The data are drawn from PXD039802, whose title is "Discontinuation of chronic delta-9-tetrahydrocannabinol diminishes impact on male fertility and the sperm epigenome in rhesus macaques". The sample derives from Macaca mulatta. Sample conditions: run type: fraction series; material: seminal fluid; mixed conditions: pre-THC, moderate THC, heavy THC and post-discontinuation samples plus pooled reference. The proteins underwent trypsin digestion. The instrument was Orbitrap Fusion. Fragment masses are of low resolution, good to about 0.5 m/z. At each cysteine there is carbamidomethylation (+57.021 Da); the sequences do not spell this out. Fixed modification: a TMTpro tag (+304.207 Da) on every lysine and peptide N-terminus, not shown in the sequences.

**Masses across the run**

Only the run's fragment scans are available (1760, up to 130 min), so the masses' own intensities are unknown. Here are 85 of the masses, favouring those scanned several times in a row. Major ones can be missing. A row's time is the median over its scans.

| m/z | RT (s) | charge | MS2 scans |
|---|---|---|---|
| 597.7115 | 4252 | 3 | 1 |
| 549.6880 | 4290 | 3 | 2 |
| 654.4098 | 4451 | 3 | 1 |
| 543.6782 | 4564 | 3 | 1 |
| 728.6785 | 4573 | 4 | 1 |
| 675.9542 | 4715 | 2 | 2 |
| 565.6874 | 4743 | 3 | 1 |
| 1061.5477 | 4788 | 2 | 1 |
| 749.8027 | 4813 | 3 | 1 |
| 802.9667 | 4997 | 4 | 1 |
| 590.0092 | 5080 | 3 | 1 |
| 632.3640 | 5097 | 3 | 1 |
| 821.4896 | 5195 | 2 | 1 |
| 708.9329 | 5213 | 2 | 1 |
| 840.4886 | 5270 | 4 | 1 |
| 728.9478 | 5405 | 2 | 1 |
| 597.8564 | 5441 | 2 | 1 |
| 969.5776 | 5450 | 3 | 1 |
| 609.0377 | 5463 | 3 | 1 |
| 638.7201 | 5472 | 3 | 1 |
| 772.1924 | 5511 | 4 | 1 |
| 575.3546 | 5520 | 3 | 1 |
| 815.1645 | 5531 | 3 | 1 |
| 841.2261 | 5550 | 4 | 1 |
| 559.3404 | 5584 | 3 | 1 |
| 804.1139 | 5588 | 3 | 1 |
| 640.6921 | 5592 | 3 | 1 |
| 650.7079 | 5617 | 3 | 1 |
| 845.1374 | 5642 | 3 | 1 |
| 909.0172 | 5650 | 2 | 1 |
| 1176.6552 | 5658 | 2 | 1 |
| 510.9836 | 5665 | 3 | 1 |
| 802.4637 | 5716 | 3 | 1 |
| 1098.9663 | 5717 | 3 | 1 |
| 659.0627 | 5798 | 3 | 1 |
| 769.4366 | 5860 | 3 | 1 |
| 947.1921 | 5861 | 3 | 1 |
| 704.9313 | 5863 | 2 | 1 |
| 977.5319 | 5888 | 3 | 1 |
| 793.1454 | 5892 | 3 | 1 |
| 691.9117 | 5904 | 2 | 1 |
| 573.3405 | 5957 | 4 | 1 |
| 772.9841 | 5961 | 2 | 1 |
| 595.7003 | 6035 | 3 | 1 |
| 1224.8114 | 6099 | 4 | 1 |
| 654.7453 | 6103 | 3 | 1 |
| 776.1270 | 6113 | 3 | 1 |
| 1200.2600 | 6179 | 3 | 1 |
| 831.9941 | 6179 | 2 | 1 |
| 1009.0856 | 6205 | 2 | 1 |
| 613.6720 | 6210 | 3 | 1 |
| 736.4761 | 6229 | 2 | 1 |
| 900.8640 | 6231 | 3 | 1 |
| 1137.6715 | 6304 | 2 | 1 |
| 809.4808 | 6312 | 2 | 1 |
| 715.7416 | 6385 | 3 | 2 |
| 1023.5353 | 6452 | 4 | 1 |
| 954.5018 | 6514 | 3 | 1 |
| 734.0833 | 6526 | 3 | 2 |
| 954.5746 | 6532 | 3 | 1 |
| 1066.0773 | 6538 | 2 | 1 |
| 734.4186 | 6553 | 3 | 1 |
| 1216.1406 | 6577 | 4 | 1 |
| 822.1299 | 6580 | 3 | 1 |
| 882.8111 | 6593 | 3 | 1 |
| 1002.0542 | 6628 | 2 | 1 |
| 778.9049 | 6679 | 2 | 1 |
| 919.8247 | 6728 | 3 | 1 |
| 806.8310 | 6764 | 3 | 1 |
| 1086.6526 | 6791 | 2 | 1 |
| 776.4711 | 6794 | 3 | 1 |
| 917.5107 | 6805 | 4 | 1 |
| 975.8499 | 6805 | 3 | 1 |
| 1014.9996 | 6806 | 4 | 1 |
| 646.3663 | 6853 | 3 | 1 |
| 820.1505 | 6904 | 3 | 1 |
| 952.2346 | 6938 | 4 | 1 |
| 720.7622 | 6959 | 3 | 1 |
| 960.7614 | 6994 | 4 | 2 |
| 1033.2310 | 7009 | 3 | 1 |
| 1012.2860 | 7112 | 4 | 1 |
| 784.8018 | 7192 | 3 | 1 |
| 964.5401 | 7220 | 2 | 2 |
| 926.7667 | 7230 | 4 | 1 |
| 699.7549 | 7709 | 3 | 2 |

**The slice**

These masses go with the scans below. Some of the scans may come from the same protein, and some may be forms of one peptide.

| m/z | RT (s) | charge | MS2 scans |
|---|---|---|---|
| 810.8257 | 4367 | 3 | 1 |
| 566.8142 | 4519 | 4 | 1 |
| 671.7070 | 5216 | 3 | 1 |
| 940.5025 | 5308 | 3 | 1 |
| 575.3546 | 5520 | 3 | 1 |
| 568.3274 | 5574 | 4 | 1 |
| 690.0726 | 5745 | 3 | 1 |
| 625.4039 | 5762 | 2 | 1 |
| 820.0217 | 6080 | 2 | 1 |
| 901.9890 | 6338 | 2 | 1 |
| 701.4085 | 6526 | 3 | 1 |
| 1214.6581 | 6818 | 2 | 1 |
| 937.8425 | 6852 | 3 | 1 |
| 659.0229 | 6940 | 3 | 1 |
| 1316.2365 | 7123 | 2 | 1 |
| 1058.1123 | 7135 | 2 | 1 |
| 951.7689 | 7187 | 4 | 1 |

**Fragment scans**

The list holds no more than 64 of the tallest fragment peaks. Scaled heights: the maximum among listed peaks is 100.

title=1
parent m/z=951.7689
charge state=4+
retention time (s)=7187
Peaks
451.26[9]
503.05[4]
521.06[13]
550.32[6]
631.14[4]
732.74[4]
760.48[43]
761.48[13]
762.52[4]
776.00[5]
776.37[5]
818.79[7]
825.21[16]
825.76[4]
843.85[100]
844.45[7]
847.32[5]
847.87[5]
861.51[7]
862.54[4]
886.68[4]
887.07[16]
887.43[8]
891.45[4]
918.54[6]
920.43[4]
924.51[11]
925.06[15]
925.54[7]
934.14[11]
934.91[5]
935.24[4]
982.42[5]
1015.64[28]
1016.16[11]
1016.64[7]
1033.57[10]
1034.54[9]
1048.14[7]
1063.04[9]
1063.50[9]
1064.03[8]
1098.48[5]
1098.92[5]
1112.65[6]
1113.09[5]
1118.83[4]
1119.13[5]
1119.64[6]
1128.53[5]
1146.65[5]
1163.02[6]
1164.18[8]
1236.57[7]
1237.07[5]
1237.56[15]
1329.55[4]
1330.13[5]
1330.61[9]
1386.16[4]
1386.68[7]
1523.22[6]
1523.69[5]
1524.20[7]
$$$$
Peptide call: LPAPVHICVSWESSSGIAEFWIN[Deamidated]GTPLVK
Probability: 90%
Alternatives: none in contention
Protein: Pentraxin family member (APCS, F7H1V9)
Explained peaks: 451.26 [y_1] | 550.32 [y_2] | 760.48 [y_4] | 761.48 [y_4 13C] | 861.51 [y_5] | 862.54 [y_5 13C] | 918.54 [y_6] | 1033.57 [y_7] | 1063.04 [b_17++] | 1098.48 [b_18++] | 1146.65 [y_8] | 1163.02 [b_19++] | 1236.57 [b_20++] | 1329.55 [b_21++] | 1386.16 [b_22++]

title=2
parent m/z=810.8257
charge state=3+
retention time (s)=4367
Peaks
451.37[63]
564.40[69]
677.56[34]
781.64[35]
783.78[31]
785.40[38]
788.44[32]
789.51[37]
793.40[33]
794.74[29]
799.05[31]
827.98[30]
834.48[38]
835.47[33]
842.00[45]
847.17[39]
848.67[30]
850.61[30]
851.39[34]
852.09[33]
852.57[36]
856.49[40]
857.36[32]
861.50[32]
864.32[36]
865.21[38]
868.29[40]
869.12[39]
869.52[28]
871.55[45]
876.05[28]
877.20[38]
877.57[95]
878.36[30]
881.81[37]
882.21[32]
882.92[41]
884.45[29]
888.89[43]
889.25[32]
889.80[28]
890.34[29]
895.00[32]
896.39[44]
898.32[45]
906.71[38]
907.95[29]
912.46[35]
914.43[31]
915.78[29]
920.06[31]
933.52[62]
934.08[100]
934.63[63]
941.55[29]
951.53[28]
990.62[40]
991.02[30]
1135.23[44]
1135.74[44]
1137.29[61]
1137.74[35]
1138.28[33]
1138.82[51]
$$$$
Peptide call: IKPSLGSGSCSALIK
Probability: 90%
Alternatives: none in contention
Protein: Phospholipase B-like (PLBD2, A0A5F7ZMA3)
Explained peaks: 451.37 [y_1] | 564.40 [y_2] | 677.56 [y_3] | 842.00 [b_11++] | 850.61 [b_2] | 877.57 [b_12++] | 934.08 [b_13++] | 990.62 [b_14++]

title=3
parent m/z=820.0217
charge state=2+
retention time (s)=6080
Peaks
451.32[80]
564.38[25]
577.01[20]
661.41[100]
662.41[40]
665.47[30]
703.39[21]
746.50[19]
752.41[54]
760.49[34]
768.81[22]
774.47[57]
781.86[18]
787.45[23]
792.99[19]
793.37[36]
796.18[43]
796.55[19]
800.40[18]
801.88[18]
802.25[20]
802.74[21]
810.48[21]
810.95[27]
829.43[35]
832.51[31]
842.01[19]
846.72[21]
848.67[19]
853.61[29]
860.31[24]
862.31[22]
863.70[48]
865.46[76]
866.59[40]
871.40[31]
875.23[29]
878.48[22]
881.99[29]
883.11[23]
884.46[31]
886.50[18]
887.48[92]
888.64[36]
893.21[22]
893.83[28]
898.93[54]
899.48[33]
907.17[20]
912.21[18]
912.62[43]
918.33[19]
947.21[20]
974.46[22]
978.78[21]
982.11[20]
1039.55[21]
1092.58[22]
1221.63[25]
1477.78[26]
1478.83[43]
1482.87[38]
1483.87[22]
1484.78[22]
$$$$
Peptide call: LENIISTLK
Probability: 95%
Alternatives: none in contention
Protein: Vacuolar protein sorting 13 homolog A (VPS13A, A0A5F7ZZN0)
Explained peaks: 451.32 [y_1] | 564.38 [y_2] | 661.41 [b_3] | 662.41 [b_3 13C] | 665.47 [y_3] | 746.50 [a_4] | 752.41 [y_4] | 774.47 [b_4] | 810.95 [precursor-H2O++] | 865.46 [y_5] | 866.59 [y_5 13C] | 887.48 [b_5] | 888.64 [b_5 13C] | 974.46 [b_6] | 978.78 [y_6] | 1092.58 [y_7] | 1221.63 [y_8]

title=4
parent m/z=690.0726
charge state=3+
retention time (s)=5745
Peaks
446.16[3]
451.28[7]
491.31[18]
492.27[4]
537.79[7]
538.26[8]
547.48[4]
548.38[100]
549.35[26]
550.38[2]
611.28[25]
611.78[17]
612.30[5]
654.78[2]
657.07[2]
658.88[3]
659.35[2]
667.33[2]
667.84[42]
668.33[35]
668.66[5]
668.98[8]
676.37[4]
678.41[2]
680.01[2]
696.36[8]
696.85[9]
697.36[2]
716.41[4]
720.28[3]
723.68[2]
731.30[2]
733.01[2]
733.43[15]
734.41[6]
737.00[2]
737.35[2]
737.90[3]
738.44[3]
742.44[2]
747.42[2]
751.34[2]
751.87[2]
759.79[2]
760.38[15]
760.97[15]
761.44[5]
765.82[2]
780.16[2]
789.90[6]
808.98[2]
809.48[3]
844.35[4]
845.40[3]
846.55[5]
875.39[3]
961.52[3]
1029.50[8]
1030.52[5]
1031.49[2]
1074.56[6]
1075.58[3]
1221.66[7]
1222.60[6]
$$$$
Peptide call: WPTSGQLFLGQPK isolated at M+1
Probability: 99%
Alternatives: none in contention
Protein: Alpha-L-fucosidase (EGK_15287, G7MQ76)
Explained peaks: 451.28 [y_1] | 491.31 [b_1] | 492.27 [b_1 13C] | 537.79 [b_7++] | 548.38 [y_2] | 549.35 [y_2 13C] | 611.28 [b_8++] | 658.88 [b_9-H2O++] | 667.84 [b_9++] | 676.37 [y_3] | 696.85 [b_10++] | 716.41 [y_4-NH3] | 733.43 [y_4] | 734.41 [y_4 13C] | 760.38 [b_11++] | 846.55 [y_5] | 961.52 [b_6] | 1074.56 [b_7] | 1075.58 [b_7 13C] | 1221.66 [b_8] | 1222.60 [b_8 13C]

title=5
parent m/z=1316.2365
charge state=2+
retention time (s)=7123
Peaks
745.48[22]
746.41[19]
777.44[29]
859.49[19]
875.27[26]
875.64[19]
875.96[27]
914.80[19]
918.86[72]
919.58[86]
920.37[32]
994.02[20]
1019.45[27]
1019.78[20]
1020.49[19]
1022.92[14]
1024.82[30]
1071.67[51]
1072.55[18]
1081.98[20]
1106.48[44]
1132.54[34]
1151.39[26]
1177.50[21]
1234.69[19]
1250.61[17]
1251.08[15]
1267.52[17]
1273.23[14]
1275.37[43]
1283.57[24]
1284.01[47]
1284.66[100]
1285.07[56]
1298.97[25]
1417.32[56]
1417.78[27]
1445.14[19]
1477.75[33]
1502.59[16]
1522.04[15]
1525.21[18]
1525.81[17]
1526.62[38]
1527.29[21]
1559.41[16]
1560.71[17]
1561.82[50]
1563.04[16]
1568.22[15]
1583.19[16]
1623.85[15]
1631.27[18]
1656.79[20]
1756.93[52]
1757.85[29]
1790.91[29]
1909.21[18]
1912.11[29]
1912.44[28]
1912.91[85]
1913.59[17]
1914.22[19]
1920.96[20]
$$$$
Peptide call: GILMGVPVPFPIPEPDGCK
Probability: 45%
Alternatives: other (prob. 55%)
Protein: NPC intracellular cholesterol transporter 2 (NPC2, I0FNJ1), if the peptide is right
Explained peaks: 875.64 [b_6] | 1071.67 [b_8] | 1072.55 [b_8 13C] | 1106.48 [y_7] | 1525.81 [b_12] | 1560.71 [y_11] | 1756.93 [y_13] | 1757.85 [y_13 13C] | 1912.91 [y_15]

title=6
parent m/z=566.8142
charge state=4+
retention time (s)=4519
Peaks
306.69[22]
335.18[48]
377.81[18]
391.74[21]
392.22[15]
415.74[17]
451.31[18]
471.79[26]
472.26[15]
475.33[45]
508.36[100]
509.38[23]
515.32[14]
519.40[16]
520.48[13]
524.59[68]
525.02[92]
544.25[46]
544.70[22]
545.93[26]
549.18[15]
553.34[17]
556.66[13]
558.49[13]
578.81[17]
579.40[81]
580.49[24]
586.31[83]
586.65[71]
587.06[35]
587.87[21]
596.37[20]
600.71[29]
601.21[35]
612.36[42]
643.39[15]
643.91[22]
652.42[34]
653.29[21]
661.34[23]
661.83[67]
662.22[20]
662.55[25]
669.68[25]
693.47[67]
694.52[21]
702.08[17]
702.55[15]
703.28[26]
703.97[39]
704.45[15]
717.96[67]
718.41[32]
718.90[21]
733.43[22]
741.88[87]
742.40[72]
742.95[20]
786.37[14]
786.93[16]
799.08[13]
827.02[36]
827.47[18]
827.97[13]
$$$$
Peptide call: GLHGICMTFLHNAGK
Probability: 99%
Alternatives: none in contention
Protein: Stanniocalcin-2 (STC2, F6WDI3)
Explained peaks: 306.69 [b_3++] | 335.18 [b_4++] | 391.74 [b_5++] | 451.31 [y_1] | 471.79 [b_6++] | 475.33 [b_2] | 508.36 [y_2] | 509.38 [y_2 13C] | 579.40 [y_3] | 580.49 [y_3 13C] | 586.65 [b_13+++] | 596.37 [y_8++] | 612.36 [b_3] | 661.34 [b_9++] | 693.47 [y_4] | 694.52 [y_4 13C] | 717.96 [b_10++] | 741.88 [y_10++] | 786.37 [b_11++] | 827.02 [y_12++]

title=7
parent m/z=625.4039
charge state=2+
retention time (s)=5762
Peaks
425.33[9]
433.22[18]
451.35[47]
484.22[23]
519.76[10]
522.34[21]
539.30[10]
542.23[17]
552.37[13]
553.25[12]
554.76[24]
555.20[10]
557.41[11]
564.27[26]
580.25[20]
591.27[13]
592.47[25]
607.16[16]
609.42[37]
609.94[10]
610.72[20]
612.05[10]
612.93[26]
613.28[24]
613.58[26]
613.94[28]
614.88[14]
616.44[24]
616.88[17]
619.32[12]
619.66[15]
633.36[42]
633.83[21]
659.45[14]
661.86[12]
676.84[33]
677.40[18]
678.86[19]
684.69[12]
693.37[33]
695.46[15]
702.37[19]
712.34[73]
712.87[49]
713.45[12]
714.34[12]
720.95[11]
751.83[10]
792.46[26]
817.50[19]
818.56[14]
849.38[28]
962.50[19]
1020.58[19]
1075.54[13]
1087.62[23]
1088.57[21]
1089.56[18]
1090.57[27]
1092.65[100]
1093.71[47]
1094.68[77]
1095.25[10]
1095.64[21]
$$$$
Peptide call: QFLVGLLR
Probability: 90%
Alternatives: none in contention
Protein: Matrilin 4 (MATN4, F7FEH0)
Explained peaks: 433.22 [b_1] | 552.37 [a_2] | 557.41 [y_5] | 580.25 [b_2] | 616.44 [precursor-H2O++] | 693.37 [b_3] | 792.46 [b_4] | 817.50 [y_7] | 849.38 [b_5] | 962.50 [b_6] | 1075.54 [b_7]

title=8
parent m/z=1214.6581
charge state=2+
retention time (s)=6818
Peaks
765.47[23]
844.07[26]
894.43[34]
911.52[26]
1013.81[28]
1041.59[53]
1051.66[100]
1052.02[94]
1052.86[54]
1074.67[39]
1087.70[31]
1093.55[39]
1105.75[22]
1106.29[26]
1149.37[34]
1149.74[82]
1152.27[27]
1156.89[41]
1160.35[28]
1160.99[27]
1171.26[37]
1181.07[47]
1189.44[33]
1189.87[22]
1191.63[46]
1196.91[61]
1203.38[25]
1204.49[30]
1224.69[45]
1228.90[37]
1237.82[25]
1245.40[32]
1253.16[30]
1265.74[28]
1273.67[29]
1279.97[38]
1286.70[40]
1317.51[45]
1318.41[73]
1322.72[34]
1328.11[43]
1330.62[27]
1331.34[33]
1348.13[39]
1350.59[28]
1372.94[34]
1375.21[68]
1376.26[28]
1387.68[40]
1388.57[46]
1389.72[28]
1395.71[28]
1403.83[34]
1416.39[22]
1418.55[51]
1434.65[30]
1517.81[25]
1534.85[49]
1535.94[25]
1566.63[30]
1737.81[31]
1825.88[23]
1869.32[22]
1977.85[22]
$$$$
Peptide call: LWSGYSLLYFEGQEK
Probability: 90%
Alternatives: none in contention
Protein: Collagen type IV alpha 2 chain (COL4A2, F6XFH9)
Explained peaks: 765.47 [y_4] | 894.43 [y_5] | 911.52 [b_5] | 1041.59 [y_6] | 1093.55 [b_7-H2O] | 1204.49 [y_7] | 1224.69 [b_8] | 1317.51 [y_8] | 1387.68 [b_9] | 1517.81 [y_10] | 1534.85 [b_10] | 1535.94 [b_10 13C] | 1737.81 [y_12] | 1977.85 [b_14]

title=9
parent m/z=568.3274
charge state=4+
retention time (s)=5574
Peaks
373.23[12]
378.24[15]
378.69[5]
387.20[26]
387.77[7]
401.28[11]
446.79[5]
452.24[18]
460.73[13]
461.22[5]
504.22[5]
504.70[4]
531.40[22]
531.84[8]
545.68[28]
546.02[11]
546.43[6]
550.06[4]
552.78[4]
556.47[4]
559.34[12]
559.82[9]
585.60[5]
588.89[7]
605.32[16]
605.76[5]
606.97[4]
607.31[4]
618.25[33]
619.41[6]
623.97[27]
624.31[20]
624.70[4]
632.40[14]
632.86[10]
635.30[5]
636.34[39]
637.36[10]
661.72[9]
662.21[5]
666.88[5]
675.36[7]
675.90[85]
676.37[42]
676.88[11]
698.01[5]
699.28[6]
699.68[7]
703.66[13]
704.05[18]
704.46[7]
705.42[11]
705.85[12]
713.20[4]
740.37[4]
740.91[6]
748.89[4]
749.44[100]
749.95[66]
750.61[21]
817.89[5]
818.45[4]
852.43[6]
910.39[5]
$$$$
Peptide call: FPSHFSSDLKDLLR
Probability: 99%
Alternatives: none in contention
Protein: cAMP-dependent protein kinase catalytic subunit alpha (PRKACA, A0A1D5R1I4)
Explained peaks: 387.20 [b_4++ or y_7-H2O+++] | 401.28 [y_3] | 452.24 [b_1] | 460.73 [b_5++] | 531.40 [b_2-H2O or y_6++] | 588.89 [y_7++] | 605.32 [b_8++] | 618.25 [b_3-H2O or b_11-H2O+++] | 632.40 [y_8++] | 636.34 [b_3] | 637.36 [b_3 13C] | 661.72 [b_9++ or b_12+++] | 675.90 [y_9++] | 749.44 [y_10++]

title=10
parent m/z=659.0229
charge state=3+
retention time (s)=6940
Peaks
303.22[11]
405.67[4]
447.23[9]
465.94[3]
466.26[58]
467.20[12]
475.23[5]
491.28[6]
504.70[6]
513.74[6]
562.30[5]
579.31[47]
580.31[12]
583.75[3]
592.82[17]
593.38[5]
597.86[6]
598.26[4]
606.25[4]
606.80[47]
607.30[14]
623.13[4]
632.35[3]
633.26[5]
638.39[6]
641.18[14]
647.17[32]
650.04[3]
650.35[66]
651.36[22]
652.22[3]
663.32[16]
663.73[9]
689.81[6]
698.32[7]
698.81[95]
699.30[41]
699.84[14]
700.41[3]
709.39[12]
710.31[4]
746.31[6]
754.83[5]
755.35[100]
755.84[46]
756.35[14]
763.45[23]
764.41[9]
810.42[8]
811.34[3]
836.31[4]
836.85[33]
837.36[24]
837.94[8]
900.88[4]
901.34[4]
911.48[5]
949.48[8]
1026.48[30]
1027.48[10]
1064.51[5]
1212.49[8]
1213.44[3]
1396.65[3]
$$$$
Peptide call: WFATTDWIAIYQR
Probability: 99%
Alternatives: none in contention
Protein: cAMP-dependent protein kinase catalytic subunit alpha (PRKACA, A0A1D5R1I4)
Explained peaks: 303.22 [y_2] | 466.26 [y_3] | 467.20 [y_3 13C] | 475.23 [y_7++] | 491.28 [b_1] | 513.74 [b_6++] | 562.30 [y_4-NH3] | 579.31 [y_4] | 580.31 [y_4 13C] | 583.75 [y_9++] | 597.86 [b_7-H2O++] | 606.80 [b_7++] | 632.35 [y_5-H2O] | 638.39 [b_2] | 650.35 [y_5] | 651.36 [y_5 13C] | 663.32 [b_8++] | 689.81 [b_9-H2O++] | 698.81 [b_9++] | 709.39 [b_3] | 710.31 [b_3 13C] | 755.35 [b_10++] | 763.45 [y_6] | 764.41 [y_6 13C] | 810.42 [b_4] | 811.34 [b_4 13C] | 836.85 [b_11++] | 900.88 [b_12++] | 911.48 [b_5] | 949.48 [y_7] | 1026.48 [b_6] | 1027.48 [b_6 13C] | 1064.51 [y_8] | 1212.49 [b_7] | 1213.44 [b_7 13C] | 1396.65 [b_9]

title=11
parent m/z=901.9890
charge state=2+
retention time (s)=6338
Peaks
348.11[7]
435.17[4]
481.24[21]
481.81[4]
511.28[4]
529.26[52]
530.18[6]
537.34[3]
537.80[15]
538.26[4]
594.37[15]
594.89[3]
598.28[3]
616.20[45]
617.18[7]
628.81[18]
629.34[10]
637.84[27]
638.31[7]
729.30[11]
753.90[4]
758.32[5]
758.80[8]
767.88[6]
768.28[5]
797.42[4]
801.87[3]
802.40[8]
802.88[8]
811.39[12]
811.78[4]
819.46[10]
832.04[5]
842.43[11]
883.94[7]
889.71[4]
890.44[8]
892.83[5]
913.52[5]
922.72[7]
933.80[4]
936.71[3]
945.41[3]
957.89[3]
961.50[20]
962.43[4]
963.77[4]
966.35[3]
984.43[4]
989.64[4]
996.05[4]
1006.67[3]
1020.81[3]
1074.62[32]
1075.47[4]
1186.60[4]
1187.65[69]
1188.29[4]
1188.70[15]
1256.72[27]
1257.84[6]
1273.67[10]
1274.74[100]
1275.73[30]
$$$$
Peptide call: HYTIAALLSPYSY
Probability: 99%
Alternatives: none in contention
Protein: Transthyretin (TTR, A0A5F8AU90)
Explained peaks: 481.24 [b_6++] | 511.28 [y_4-H2O] | 529.26 [y_4] | 530.18 [y_4 13C] | 537.80 [b_7++] | 594.37 [b_8++] | 598.28 [y_5-H2O] | 616.20 [y_5] | 617.18 [y_5 13C] | 628.81 [b_9-H2O++] | 637.84 [b_9++] | 729.30 [y_6] | 811.39 [b_12++] | 819.46 [b_4] | 842.43 [y_7] | 890.44 [b_5] | 913.52 [y_8] | 961.50 [b_6] | 962.43 [b_6 13C] | 984.43 [y_9] | 1074.62 [b_7] | 1075.47 [b_7 13C] | 1187.65 [b_8] | 1256.72 [b_9-H2O] | 1257.84 [b_9-H2O 13C] | 1274.74 [b_9] | 1275.73 [b_9 13C]

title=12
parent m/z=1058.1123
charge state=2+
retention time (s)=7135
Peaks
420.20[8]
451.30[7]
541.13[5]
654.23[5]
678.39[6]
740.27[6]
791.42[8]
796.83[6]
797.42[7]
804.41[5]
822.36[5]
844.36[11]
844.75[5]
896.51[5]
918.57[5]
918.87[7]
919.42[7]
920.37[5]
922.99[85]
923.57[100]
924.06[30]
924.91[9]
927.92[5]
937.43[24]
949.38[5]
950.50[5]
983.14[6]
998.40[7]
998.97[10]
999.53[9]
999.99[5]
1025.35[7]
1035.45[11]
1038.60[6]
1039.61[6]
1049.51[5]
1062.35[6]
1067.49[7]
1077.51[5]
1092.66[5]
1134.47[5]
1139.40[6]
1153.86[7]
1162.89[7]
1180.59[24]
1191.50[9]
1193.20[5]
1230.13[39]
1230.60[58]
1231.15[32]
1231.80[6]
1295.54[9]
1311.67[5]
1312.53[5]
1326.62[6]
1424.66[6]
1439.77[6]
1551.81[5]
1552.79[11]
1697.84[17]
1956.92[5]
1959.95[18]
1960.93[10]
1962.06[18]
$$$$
Peptide call: DLATVASDMMVLLK
Probability: 90%
Alternatives: none in contention
Protein: Carboxypeptidase (SCPEP1, H9ZBZ0)
Explained peaks: 420.20 [b_1] | 451.30 [y_1] | 804.41 [b_5] | 1038.60 [y_6] | 1077.51 [b_8] | 1153.86 [y_7] | 1180.59 [a_9] | 1551.81 [b_12]

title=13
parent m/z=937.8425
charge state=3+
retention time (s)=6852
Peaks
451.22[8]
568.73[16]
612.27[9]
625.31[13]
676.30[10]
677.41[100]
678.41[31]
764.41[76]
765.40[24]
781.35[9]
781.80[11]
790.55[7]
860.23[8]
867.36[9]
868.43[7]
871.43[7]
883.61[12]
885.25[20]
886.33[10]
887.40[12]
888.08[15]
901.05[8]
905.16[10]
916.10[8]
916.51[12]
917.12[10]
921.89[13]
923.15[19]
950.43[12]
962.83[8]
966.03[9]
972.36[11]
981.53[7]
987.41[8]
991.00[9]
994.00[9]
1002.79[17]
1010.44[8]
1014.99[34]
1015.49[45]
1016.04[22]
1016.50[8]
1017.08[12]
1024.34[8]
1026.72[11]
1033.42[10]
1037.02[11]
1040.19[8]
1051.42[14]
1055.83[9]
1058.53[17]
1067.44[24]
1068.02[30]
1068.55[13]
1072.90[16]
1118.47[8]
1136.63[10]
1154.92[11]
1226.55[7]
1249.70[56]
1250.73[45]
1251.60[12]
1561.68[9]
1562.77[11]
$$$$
Peptide call: SAVSTSWLLPYSYTWSPEK isolated at M+1
Probability: 90%
Alternatives: none in contention
Protein: Lysosomal phospholipase A and acyltransferase (PLA2G15, A0A1D5RAG6)
Explained peaks: 451.22 [y_1] | 625.31 [b_9++] | 677.41 [y_3] | 678.41 [y_3 13C] | 764.41 [y_4] | 765.40 [y_4 13C] | 781.80 [y_10++] | 871.43 [b_13-H2O++] | 950.43 [y_5] | 987.41 [y_13++] | 1015.49 [b_15-H2O++] | 1024.34 [b_15++] | 1051.42 [y_6] | 1058.53 [b_16-H2O++] | 1068.02 [b_16++] | 1118.47 [b_8-H2O] | 1136.63 [b_8] | 1249.70 [b_9] | 1250.73 [b_9 13C] | 1561.68 [y_10]

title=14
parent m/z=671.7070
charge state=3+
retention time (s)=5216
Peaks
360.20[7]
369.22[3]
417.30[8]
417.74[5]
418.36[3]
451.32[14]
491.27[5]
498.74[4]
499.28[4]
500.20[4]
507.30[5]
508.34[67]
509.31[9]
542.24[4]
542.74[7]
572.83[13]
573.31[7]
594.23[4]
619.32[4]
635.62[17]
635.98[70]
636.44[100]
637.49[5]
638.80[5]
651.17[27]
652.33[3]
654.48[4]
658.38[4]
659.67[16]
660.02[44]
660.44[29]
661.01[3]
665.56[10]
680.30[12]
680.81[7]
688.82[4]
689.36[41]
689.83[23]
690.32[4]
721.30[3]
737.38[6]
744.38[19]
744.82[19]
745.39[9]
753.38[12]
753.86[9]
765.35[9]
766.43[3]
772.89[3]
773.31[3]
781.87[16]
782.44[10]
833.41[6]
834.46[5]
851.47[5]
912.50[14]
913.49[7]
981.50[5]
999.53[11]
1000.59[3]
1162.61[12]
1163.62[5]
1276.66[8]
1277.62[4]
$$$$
Peptide call: PYSLFSYNTQGK
Probability: 99%
Alternatives: none in contention
Protein: Pentraxin family member (APCS, F7H1V9)
Explained peaks: 369.22 [y_4++] | 451.32 [y_1] | 508.34 [y_2] | 509.31 [y_2 13C] | 572.83 [b_7-H2O++] | 619.32 [y_3-NH3] | 636.44 [y_3] | 637.49 [y_3 13C] | 638.80 [b_8++] | 680.30 [b_9-H2O++] | 689.36 [b_9++] | 744.38 [b_10-H2O++] | 753.38 [b_10++] | 765.35 [b_4] | 766.43 [b_4 13C] | 772.89 [b_11-H2O++] | 781.87 [b_11++] | 833.41 [y_5-H2O] | 851.47 [y_5] | 912.50 [b_5] | 913.49 [b_5 13C] | 981.50 [b_6-H2O] | 999.53 [b_6] | 1000.59 [b_6 13C] | 1162.61 [b_7] | 1163.62 [b_7 13C] | 1276.66 [b_8] | 1277.62 [b_8 13C]

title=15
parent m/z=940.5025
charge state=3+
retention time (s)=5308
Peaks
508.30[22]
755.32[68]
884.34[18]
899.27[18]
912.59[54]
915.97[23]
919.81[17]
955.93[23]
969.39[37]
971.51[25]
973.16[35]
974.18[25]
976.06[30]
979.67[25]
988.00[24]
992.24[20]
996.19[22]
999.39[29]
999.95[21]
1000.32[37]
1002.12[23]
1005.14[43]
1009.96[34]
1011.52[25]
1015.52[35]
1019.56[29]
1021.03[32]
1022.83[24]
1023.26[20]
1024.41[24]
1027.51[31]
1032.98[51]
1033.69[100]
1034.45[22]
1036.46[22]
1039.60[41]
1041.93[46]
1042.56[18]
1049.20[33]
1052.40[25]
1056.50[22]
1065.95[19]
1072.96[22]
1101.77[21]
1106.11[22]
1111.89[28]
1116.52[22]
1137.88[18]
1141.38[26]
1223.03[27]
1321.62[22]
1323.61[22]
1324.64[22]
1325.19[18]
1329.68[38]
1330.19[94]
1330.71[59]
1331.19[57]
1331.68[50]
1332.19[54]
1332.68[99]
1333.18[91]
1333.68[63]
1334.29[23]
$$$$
Peptide call: AYTDLSRPYSLFSYNTQGK
Probability: 95%
Alternatives: none in contention
Protein: Pentraxin family member (APCS, F7H1V9)
Explained peaks: 508.30 [y_2] | 755.32 [b_4] | 1032.98 [y_15++] | 1041.93 [b_15++] | 1101.77 [y_7] | 1141.38 [y_17++] | 1223.03 [y_18++]

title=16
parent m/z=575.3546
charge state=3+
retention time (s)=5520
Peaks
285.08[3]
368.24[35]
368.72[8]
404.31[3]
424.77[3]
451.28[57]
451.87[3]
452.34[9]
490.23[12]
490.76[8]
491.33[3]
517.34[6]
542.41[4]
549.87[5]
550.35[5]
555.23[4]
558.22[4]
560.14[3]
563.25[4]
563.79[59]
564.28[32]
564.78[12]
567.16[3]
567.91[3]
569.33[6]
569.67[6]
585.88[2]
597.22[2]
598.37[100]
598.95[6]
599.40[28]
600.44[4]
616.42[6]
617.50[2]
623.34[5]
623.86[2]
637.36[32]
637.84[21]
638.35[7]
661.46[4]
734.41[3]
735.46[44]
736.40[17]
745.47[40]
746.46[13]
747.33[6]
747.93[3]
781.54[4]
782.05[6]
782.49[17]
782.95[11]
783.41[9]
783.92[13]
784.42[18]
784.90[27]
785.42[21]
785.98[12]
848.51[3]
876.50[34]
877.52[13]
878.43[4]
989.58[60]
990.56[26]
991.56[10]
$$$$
Peptide call: VIVEMIHFK
Probability: 99%
Alternatives: none in contention
Protein: Stanniocalcin-2 (STC2, F6WDI3)
Explained peaks: 368.24 [y_3++] | 404.31 [b_1] | 424.77 [y_4++] | 451.28 [y_1] | 490.23 [y_5++] | 517.34 [b_2] | 563.79 [b_7++] | 598.37 [y_2] | 616.42 [b_3] | 617.50 [b_3 13C] | 637.36 [b_8++] | 735.46 [y_3] | 736.40 [y_3 13C] | 745.47 [b_4] | 746.46 [b_4 13C] | 848.51 [y_4] | 876.50 [b_5] | 877.52 [b_5 13C] | 989.58 [b_6] | 990.56 [b_6 13C]

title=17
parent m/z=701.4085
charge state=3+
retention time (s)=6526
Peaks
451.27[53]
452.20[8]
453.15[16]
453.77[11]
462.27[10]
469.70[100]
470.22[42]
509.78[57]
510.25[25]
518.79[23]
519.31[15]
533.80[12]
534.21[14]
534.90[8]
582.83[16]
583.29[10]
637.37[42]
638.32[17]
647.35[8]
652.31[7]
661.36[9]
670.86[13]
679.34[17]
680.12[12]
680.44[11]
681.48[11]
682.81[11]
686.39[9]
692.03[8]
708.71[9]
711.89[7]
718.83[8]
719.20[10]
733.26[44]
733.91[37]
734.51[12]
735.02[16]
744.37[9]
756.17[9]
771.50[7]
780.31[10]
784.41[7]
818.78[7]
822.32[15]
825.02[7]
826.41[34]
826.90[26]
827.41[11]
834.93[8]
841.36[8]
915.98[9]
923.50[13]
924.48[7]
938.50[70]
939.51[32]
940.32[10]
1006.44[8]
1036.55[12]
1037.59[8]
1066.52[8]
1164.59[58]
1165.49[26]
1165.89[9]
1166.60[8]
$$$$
Peptide call: EFQLTLQPGFWK
Probability: 99%
Alternatives: none in contention
Protein: Chromosome 20 C16orf89 homolog (C20H16orf89, A0A5F7Z7T4)
Explained peaks: 451.27 [y_1] | 452.20 [y_1 13C] | 469.70 [y_5++] | 509.78 [b_6-H2O++] | 518.79 [b_6++] | 533.80 [y_6++] | 582.83 [b_7++] | 637.37 [y_2] | 638.32 [y_2 13C] | 733.26 [b_10++] | 784.41 [y_3] | 826.41 [b_11++] | 834.93 [y_11++] | 841.36 [y_4] | 923.50 [b_5] | 924.48 [b_5 13C] | 938.50 [y_5] | 939.51 [y_5 13C] | 1036.55 [b_6] | 1037.59 [b_6 13C] | 1066.52 [y_6] | 1164.59 [b_7] | 1165.49 [b_7 13C]

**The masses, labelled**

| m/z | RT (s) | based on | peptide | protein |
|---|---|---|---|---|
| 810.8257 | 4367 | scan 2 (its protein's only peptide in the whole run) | IKPSLGSGSCSALIK | PLBD2 (rests on one peptide) |
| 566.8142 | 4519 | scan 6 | GLHGICMTFLHNAGK | STC2 |
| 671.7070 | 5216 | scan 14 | PYSLFSYNTQGK | APCS |
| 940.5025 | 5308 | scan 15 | AYTDLSRPYSLFSYNTQGK | APCS |
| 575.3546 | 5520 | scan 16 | VIVEMIHFK | STC2 |
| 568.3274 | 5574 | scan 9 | FPSHFSSDLKDLLR | PRKACA |
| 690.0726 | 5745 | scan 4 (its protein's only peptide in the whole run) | WPTSGQLFLGQPK isolated at M+1 | Alpha-L-fucosidase (G7MQ76) (rests on one peptide) |
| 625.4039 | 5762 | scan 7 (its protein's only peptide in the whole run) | QFLVGLLR | MATN4 (rests on one peptide) |
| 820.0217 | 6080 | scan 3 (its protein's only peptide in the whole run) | LENIISTLK | VPS13A (rests on one peptide) |
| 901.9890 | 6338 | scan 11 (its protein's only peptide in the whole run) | HYTIAALLSPYSY | TTR (rests on one peptide) |
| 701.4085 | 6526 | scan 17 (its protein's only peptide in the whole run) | EFQLTLQPGFWK | C20H16orf89 (rests on one peptide) |
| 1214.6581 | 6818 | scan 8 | LWSGYSLLYFEGQEK | COL4A2 |
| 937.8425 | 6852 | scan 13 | SAVSTSWLLPYSYTWSPEK isolated at M+1 | PLA2G15 |
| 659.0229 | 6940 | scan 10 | WFATTDWIAIYQR | PRKACA |
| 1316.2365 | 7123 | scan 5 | GILMGVPVPFPIPEPDGCK (only a guess) | NPC2, if the peptide is right |
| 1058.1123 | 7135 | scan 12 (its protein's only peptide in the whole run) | DLATVASDMMVLLK | SCPEP1 (rests on one peptide) |
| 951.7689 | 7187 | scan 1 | LPAPVHICVSWESSSGIAEFWIN[Deamidated]GTPLVK | APCS |

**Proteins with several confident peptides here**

- Scans 1, 14 and 15: 3 peptides of Pentraxin family member (APCS, F7H1V9). These scans cover residues 58-76 and 107-135 of its 223 residues.
- Scans 6 and 16: 2 peptides of Stanniocalcin-2 (STC2, F6WDI3). These scans cover residues 80-94 and 155-163 of its 302 residues.
- Scans 9 and 10: 2 peptides of cAMP-dependent protein kinase catalytic subunit alpha (PRKACA, A0A1D5R1I4). These scans cover residues 338-351 and 377-389 of its 431 residues.